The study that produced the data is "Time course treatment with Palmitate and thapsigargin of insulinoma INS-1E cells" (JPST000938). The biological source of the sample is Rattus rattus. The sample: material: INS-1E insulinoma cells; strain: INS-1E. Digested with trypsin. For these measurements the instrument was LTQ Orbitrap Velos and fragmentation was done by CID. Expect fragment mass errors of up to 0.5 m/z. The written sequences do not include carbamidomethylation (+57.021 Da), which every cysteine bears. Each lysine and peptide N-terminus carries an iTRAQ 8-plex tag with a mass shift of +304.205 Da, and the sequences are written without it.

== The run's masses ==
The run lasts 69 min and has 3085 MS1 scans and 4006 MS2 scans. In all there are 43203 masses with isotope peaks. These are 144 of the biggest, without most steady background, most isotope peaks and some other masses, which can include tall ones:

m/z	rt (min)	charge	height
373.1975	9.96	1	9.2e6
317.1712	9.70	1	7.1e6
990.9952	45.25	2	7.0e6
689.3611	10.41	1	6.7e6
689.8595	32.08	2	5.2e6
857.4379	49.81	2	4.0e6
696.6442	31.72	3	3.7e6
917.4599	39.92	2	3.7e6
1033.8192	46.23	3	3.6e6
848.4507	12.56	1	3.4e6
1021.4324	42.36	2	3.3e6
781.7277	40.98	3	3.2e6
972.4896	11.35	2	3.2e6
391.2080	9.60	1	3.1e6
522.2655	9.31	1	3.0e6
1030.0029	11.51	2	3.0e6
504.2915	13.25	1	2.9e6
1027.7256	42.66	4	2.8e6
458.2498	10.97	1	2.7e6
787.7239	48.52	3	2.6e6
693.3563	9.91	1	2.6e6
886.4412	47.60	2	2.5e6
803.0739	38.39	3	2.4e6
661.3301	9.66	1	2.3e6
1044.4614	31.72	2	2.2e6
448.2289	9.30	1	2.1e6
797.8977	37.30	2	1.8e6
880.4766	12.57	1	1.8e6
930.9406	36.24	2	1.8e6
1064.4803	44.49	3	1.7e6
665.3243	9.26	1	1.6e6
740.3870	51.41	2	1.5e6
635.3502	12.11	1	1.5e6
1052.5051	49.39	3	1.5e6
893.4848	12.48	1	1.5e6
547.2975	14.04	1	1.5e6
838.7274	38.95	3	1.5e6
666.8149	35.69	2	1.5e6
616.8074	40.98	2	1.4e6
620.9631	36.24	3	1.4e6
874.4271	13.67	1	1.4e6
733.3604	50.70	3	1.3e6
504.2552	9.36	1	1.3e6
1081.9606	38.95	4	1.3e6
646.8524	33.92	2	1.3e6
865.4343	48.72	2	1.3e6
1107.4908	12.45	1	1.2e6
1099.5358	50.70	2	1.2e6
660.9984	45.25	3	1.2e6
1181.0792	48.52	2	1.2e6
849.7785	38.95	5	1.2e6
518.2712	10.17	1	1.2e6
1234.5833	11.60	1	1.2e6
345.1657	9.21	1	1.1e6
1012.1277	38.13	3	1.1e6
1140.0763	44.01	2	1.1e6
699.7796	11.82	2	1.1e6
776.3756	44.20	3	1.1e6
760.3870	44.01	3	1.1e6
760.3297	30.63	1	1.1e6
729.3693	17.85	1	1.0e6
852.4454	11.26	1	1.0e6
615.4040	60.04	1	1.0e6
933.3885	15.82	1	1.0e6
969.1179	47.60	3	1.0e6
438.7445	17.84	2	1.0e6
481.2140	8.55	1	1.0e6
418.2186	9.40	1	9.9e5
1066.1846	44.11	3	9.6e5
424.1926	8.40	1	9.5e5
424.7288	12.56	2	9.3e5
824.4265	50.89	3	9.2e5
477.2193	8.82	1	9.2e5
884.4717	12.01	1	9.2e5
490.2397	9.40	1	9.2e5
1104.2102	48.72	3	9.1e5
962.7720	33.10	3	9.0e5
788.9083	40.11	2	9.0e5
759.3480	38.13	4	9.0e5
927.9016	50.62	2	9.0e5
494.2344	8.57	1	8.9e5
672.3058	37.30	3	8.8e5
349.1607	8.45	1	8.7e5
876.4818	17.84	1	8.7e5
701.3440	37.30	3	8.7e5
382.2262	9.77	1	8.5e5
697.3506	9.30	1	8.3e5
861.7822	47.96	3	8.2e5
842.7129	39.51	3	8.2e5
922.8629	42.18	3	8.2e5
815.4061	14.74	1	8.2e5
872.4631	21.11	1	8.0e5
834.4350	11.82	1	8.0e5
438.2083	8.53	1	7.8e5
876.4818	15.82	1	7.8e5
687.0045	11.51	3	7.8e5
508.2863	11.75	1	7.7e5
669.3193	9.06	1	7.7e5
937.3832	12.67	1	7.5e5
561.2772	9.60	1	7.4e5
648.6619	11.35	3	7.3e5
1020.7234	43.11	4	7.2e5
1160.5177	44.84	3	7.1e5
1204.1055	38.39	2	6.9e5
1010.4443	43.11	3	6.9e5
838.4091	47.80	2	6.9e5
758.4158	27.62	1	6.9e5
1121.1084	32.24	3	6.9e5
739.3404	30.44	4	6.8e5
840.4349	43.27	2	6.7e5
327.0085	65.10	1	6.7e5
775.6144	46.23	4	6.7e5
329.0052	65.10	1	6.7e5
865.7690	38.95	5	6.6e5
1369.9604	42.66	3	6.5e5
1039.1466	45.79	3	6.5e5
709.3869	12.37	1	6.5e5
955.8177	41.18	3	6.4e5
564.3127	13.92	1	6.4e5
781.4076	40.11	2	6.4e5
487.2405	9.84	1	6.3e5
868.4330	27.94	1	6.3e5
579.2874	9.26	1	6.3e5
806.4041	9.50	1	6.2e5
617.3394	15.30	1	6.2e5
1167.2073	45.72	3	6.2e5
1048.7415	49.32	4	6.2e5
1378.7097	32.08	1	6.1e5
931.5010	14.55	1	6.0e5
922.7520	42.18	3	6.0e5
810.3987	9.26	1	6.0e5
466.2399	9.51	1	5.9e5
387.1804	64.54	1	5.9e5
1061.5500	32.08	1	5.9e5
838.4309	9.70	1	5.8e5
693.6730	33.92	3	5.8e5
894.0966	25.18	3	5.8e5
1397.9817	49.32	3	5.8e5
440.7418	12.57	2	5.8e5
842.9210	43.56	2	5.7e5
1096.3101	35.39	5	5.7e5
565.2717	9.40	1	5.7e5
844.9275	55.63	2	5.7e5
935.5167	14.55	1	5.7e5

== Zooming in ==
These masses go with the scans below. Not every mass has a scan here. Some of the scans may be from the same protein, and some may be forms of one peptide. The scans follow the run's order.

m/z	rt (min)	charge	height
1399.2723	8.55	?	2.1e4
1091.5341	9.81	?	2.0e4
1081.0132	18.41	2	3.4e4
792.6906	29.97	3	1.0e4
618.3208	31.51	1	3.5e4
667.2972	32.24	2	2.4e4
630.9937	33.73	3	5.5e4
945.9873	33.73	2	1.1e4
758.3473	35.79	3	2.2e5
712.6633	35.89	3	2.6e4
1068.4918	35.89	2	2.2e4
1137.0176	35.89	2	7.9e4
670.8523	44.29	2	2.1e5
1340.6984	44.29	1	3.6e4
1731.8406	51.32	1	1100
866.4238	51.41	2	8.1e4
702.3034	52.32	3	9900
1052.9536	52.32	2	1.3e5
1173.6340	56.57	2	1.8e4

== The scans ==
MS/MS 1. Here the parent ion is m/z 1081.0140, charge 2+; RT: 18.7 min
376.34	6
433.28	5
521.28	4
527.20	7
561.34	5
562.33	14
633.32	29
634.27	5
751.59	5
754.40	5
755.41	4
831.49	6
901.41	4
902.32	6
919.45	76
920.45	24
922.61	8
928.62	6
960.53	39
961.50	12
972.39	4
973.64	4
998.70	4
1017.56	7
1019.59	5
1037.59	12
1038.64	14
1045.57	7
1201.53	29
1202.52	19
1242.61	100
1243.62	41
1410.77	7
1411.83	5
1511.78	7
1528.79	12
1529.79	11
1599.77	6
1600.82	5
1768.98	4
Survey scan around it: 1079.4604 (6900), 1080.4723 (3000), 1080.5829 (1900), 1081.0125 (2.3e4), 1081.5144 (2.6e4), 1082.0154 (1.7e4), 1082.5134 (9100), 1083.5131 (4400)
Putative IDs: {"AGEAPTENPAPATEQSSAE": 0.99}
Source protein: Y-box-binding protein 3 (Ybx3, Q62764, Rattus norvegicus)
Peak annotations: 521.28 y5; 919.45 y9; 1201.53 y12; 1528.79 y15; 1599.77 y16; 376.34 b1; 433.28 b2; 562.33 b3; 633.32 b4; 831.49 b6; 960.53 b7; 1242.61 b10; 1410.77 b12; 1511.78 b13; 1768.98 b15; 901.41 y9-H2O; 902.32 y9-NH3; 972.39 y10-H2O; 634.27 b4 M+1; 920.45 y9 M+1; 961.50 b7 M+1; 1202.52 y12 M+1; 1243.62 b10 M+1; 1411.83 b12 M+1; 1529.79 y15 M+1; 1600.82 y16 M+1

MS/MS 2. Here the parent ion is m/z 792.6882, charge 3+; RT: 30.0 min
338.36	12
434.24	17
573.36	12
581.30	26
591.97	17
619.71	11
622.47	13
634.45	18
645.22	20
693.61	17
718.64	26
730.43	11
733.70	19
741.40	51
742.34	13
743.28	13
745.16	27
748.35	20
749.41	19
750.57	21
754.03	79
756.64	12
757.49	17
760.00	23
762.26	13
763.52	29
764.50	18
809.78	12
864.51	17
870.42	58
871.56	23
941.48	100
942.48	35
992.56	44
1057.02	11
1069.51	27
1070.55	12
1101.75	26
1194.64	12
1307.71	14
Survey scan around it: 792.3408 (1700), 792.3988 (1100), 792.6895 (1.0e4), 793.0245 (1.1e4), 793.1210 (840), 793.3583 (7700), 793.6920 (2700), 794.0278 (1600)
Putative IDs: {"EAEETQN[Deamidated]SLQAECDQYR": 0.95}
Source protein: Ribosome-binding protein 1 (Rrbp1, F1M853, Rattus norvegicus)
Peak annotations: 338.36 y2; 581.30 y4; 741.40 y5; 870.42 y6; 941.48 y7; 1069.51 y8; 591.97 y9 2+; 434.24 b1; 634.45 b3; 763.52 b4; 864.51 b5; 992.56 b6; 1194.64 b8; 1307.71 b9; 718.64 b10 2+; 754.03 b11 2+; 1101.75 b16 2+; 745.16 b11-H2O 2+; 742.34 y5 M+1; 764.50 b4 M+1; 871.56 y6 M+1; 942.48 y7 M+1; 1070.55 y8 M+1

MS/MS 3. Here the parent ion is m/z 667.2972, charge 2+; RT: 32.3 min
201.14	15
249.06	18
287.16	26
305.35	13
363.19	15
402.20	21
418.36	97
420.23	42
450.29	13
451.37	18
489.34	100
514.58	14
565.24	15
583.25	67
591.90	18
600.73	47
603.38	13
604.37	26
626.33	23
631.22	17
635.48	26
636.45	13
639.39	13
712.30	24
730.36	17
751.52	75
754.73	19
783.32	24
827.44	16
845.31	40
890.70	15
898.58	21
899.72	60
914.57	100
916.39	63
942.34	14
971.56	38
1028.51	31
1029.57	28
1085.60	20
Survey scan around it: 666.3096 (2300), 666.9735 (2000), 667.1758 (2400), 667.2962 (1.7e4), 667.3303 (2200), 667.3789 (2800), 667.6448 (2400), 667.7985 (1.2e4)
Putative IDs: {"LADM[Oxidation]YGGGDD": 0.99}
Source protein: Cadherin-2 (Cdh2, Q9Z1Y3, Rattus norvegicus)
Peak annotations: 249.06 y2; 363.19 y4; 420.23 y5; 583.25 y6; 730.36 y7; 845.31 y8; 916.39 y9; 418.36 b1; 489.34 b2; 604.37 b3; 751.52 b4; 914.57 b5; 971.56 b6; 1028.51 b7; 1085.60 b8; 402.20 y5-H2O; 565.24 y6-H2O; 712.30 y7-H2O

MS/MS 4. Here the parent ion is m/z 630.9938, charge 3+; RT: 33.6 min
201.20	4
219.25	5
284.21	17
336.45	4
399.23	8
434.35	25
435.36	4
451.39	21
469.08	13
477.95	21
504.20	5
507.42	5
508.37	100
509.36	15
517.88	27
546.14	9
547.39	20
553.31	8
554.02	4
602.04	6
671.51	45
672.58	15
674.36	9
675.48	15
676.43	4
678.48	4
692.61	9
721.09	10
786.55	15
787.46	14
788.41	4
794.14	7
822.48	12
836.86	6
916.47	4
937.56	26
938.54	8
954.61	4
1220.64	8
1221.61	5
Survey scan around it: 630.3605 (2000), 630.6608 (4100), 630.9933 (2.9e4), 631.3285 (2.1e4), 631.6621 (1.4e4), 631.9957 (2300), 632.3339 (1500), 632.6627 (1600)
Putative IDs: {"ELQM[Oxidation]DPADYGK": 0.99}
Source protein: Protein GOLM2 (Golm2, D3ZW58, Rattus norvegicus)
Peak annotations: 451.39 y1; 508.37 y2; 671.51 y3; 336.45 y3 2+; 786.55 y4; 954.61 y6; 477.95 y6 2+; 434.35 b1; 547.39 b2; 675.48 b3; 822.48 b4; 937.56 b5; 517.88 b6 2+; 553.31 b7 2+; 1220.64 b8; 692.61 b9 2+; 721.09 b10 2+; 602.04 b8-H2O 2+; 469.08 y6-H2O 2+ or b5 2+; 435.36 b1 M+1; 509.36 y2 M+1; 672.58 y3 M+1; 676.43 b3 M+1; 938.54 b5 M+1; 1221.61 b8 M+1

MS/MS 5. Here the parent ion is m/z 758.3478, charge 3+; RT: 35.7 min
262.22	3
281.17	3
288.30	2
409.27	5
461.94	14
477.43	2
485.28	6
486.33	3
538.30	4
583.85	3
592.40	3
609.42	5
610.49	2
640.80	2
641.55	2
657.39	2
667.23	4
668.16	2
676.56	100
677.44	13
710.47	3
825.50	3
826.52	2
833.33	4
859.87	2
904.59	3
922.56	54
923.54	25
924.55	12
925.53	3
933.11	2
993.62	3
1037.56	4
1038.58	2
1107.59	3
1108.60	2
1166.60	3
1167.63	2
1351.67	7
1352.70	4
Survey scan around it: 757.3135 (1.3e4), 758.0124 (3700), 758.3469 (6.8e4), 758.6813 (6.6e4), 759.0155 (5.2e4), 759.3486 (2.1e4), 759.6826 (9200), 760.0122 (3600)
Putative IDs: {"TADDGCLENAPDTAEFSR": 0.99}
Source protein: Neuroendocrine protein 7B2 (Scg5, P27682, Rattus norvegicus)
Peak annotations: 262.22 y2; 409.27 y3; 538.30 y4; 609.42 y5; 710.47 y6; 825.50 y7; 922.56 y8; 461.94 y8 2+; 993.62 y9; 1107.59 y10; 477.43 b2; 592.40 b3; 1037.56 b7; 1166.60 b8; 583.85 b8 2+; 640.80 b9 2+; 1351.67 b10; 676.56 b10 2+; 904.59 y8-H2O; 610.49 y5 M+1; 826.52 y7 M+1; 923.54 y8 M+1; 1038.58 b7 M+1; 1108.60 y10 M+1; 1167.63 b8 M+1; 1352.70 b10 M+1

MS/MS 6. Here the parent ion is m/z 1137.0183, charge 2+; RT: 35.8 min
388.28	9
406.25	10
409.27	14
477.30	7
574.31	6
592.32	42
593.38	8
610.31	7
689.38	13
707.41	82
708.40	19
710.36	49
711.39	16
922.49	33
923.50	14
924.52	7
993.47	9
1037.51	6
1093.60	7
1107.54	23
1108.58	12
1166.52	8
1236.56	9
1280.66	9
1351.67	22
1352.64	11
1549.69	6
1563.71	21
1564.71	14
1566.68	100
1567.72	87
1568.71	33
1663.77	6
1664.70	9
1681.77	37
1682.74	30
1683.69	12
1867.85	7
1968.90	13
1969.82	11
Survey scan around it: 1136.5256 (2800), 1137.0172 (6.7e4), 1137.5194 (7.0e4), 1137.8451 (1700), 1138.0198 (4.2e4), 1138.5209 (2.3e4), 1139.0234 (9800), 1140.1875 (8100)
The same neutral mass as scan 5, in a different charge state and at about the same time. The peaks in common include scan 5's b7, b8, b10, y3, y6, y8, y9 and y10.
Putative IDs: {"TADDGCLENAPDTAEFSR": 0.99}
Source protein: Neuroendocrine protein 7B2 (Scg5, P27682, Rattus norvegicus)
Peak annotations: 409.27 y3; 710.36 y6; 922.49 y8; 993.47 y9; 1107.54 y10; 1236.56 y11; 1566.68 y14; 1681.77 y15; 1867.85 y17; 406.25 b1; 477.30 b2; 592.32 b3; 707.41 b4; 1037.51 b7; 1166.52 b8; 1280.66 b9; 1351.67 b10; 1563.71 b12; 1549.69 y14-NH3; 1663.77 y15-H2O; 574.31 b3-H2O; 689.38 b4-H2O; 1664.70 b13 or y15-NH3; 593.38 b3 M+1; 708.40 b4 M+1; 711.39 y6 M+1; 923.50 y8 M+1; 1108.58 y10 M+1; 1352.64 b10 M+1; 1564.71 b12 M+1; 1567.72 y14 M+1; 1682.74 y15 M+1

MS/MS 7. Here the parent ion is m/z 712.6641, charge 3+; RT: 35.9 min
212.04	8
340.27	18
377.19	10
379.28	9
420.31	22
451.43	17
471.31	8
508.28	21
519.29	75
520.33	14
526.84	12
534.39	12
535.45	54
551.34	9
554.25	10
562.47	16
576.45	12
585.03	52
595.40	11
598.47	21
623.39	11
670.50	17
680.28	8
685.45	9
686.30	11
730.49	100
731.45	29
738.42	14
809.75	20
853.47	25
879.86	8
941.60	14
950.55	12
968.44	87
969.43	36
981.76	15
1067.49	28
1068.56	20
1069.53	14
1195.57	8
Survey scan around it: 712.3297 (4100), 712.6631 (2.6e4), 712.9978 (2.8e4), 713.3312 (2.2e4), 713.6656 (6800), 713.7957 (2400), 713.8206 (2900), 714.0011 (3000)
Putative IDs: {"DVPNPNQVDDDDEGFR": 0.99}
Source protein: Nuclear cap-binding protein subunit 1 (Ncbp1, Q56A27, Rattus norvegicus)
Peak annotations: 379.28 y3; 508.28 y4; 623.39 y5; 738.42 y6; 853.47 y7; 968.44 y8; 1067.49 y9; 534.39 y9 2+; 1195.57 y10; 809.75 y14 2+; 420.31 b1; 519.29 b2; 730.49 b4; 941.60 b6; 471.31 b6 2+; 535.45 b7 2+; 585.03 b8 2+; 879.86 b13 2+; 981.76 b15 2+; 598.47 y10 2+ or b3-H2O; 520.33 b2 M+1; 731.45 b4 M+1; 969.43 y8 M+1; 1068.56 y9 M+1

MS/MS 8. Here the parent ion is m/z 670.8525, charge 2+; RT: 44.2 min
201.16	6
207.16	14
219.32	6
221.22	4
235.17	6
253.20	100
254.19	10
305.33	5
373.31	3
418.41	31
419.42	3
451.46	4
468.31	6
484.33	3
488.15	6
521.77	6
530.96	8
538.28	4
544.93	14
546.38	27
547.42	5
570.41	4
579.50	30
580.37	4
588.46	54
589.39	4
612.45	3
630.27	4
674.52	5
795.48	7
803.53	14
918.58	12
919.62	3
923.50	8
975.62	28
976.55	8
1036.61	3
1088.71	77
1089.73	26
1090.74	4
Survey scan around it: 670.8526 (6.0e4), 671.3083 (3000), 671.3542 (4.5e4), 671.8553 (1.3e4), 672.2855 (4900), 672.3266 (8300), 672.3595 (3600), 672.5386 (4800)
Putative IDs: {"LQQEDGISF": 0.99}
Source protein: Carboxypeptidase E (Cpe, P15087, Rattus norvegicus)
Peak annotations: 253.20 y2; 538.28 y5; 795.48 y7; 923.50 y8; 418.41 b1; 546.38 b2; 674.52 b3; 803.53 b4; 918.58 b5; 975.62 b6; 1088.71 b7; 235.17 y2-H2O; 419.42 b1 M+1; 547.42 b2 M+1; 919.62 b5 M+1; 976.55 b6 M+1; 1089.73 b7 M+1

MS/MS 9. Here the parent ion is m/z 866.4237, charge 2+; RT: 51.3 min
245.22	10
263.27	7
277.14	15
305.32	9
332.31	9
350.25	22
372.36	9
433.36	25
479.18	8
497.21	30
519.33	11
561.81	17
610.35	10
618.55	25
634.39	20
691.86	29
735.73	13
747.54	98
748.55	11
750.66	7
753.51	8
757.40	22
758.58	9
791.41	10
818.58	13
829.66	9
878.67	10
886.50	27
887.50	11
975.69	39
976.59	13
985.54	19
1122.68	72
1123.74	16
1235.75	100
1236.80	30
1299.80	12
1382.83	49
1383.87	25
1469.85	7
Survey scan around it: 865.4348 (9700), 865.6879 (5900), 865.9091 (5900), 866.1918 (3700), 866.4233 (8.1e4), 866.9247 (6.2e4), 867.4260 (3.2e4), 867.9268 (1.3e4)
Putative IDs: {"QSNLVEM[Oxidation]IFSED": 0.99}
Source protein: Thioredoxin domain-containing protein 17 (Txndc17, B0K010, Rattus norvegicus)
Peak annotations: 263.27 y2; 350.25 y3; 497.21 y4; 610.35 y5; 757.40 y6; 886.50 y7; 985.54 y8; 1299.80 y11; 433.36 b1; 634.39 b3; 747.54 b4; 975.69 b6; 1122.68 b7; 1235.75 b8; 1382.83 b9; 1469.85 b10; 245.22 y2-H2O; 332.31 y3-H2O; 479.18 y4-H2O; 829.66 b5-NH3; 818.58 a5; 748.55 b4 M+1; 758.58 y6 M+1; 887.50 y7 M+1; 976.59 b6 M+1; 1123.74 b7 M+1; 1236.80 b8 M+1; 1383.87 b9 M+1

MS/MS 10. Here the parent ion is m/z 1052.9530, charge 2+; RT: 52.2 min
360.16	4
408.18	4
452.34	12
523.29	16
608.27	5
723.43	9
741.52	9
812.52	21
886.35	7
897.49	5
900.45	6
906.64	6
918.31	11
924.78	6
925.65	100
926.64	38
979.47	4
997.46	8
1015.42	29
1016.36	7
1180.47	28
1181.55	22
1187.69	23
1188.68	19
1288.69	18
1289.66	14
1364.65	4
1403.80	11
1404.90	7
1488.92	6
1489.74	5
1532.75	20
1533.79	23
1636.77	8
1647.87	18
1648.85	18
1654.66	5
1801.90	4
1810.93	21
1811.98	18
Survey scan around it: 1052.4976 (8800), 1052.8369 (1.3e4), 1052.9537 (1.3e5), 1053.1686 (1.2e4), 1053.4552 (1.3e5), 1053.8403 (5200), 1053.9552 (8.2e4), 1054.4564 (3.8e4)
Putative IDs: {"FAW[Dioxidation]AIDM[Oxidation]TDEDYEF": 0.90}
Source protein: DNA topoisomerase 1 (Top1, Q9WUL0, Rattus norvegicus)
Peak annotations: 918.31 y7; 1180.47 y9; 1364.65 y11; 452.34 b1; 523.29 b2; 741.52 b3; 812.52 b4; 925.65 b5; 1187.69 b7; 1288.69 b8; 1403.80 b9; 1532.75 b10; 1647.87 b11; 1810.93 b12; 900.45 y7-H2O; 723.43 b3-H2O; 897.49 a5; 926.64 b5 M+1; 1181.55 y9 M+1; 1188.68 b7 M+1; 1289.66 b8 M+1; 1404.90 b9 M+1; 1533.79 b10 M+1; 1648.85 b11 M+1; 1811.98 b12 M+1

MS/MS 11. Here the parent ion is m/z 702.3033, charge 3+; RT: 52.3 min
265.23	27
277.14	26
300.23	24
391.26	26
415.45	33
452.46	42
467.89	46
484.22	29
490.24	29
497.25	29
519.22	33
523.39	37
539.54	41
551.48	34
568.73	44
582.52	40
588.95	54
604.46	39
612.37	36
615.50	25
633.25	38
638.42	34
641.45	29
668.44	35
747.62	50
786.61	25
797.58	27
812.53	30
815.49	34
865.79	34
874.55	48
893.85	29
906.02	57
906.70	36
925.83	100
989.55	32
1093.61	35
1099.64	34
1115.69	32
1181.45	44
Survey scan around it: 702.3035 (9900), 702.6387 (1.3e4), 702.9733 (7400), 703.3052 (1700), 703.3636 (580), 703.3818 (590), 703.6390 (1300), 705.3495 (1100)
Putative IDs: {"FAW[Dioxidation]AIDM[Oxidation]TDEDYEF": 0.30, "something else": 0.70}
Source protein: DNA topoisomerase 1 (Top1, Q9WUL0, Rattus norvegicus), if the peptide is right
Peak annotations: 452.46 b1; 523.39 b2; 812.53 b4; 925.83 b5; 906.02 b12 2+; 277.14 y2-H2O; 815.49 b11-H2O 2+

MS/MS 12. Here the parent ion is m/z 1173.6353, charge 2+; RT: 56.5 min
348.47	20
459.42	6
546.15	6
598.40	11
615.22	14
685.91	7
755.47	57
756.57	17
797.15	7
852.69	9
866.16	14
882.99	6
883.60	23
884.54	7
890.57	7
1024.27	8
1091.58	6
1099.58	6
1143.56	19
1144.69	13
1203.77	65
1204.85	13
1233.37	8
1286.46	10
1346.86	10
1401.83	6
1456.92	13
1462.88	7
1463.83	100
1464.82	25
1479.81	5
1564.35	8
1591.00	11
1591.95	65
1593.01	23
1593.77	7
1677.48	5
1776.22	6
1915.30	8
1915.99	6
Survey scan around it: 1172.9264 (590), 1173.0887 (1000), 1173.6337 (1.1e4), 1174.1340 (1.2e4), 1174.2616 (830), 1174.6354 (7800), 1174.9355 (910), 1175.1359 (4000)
Putative IDs: {"QDLTQSLIM[Oxidation]IQPILYSY": 0.60, "something else": 0.40}
Source protein: Protein transport protein SEC23 (Sec23b, A0A8I5ZKS5, Rattus norvegicus), if the peptide is right
Peak annotations: 755.47 y6; 883.60 y7; 1143.56 y9; 1456.92 y12; 890.57 b5; 1203.77 b8; 1463.83 b10; 1591.95 b11; 1915.30 b14; 756.57 y6 M+1; 884.54 y7 M+1; 1144.69 y9 M+1; 1204.85 b8 M+1; 1464.82 b10 M+1; 1593.01 b11 M+1

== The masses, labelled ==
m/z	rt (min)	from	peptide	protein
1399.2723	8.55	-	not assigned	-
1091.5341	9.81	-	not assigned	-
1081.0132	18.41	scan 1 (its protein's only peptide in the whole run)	AGEAPTENPAPATEQSSAE	Ybx3 (rests on one peptide)
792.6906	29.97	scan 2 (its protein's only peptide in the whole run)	EAEETQN[Deamidated]SLQAECDQYR	Rrbp1 (rests on one peptide)
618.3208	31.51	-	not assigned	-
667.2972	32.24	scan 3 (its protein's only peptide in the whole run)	LADM[Oxidation]YGGGDD	Cdh2 (rests on one peptide)
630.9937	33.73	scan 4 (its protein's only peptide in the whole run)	ELQM[Oxidation]DPADYGK	Golm2 (rests on one peptide)
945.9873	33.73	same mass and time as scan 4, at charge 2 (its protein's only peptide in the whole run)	ELQM[Oxidation]DPADYGK	Golm2 (rests on one peptide)
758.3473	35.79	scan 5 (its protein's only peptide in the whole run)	TADDGCLENAPDTAEFSR	Scg5 (rests on one peptide)
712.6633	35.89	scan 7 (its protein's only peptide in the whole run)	DVPNPNQVDDDDEGFR	Ncbp1 (rests on one peptide)
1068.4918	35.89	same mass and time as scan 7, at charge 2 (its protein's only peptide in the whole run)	DVPNPNQVDDDDEGFR	Ncbp1 (rests on one peptide)
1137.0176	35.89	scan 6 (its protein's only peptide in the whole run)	TADDGCLENAPDTAEFSR	Scg5 (rests on one peptide)
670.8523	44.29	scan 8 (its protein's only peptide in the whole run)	LQQEDGISF	Cpe (rests on one peptide)
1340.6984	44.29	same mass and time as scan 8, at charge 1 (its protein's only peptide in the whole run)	LQQEDGISF	Cpe (rests on one peptide)
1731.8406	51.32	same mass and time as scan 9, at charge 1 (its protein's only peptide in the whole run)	QSNLVEM[Oxidation]IFSED	Txndc17 (rests on one peptide)
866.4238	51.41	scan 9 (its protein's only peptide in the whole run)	QSNLVEM[Oxidation]IFSED	Txndc17 (rests on one peptide)
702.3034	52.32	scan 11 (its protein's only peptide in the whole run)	FAW[Dioxidation]AIDM[Oxidation]TDEDYEF (only a guess)	Top1, if the peptide is right (rests on one peptide)
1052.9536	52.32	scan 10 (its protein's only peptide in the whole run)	FAW[Dioxidation]AIDM[Oxidation]TDEDYEF	Top1 (rests on one peptide)
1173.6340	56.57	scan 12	QDLTQSLIM[Oxidation]IQPILYSY (uncertain)	Sec23b, if the peptide is right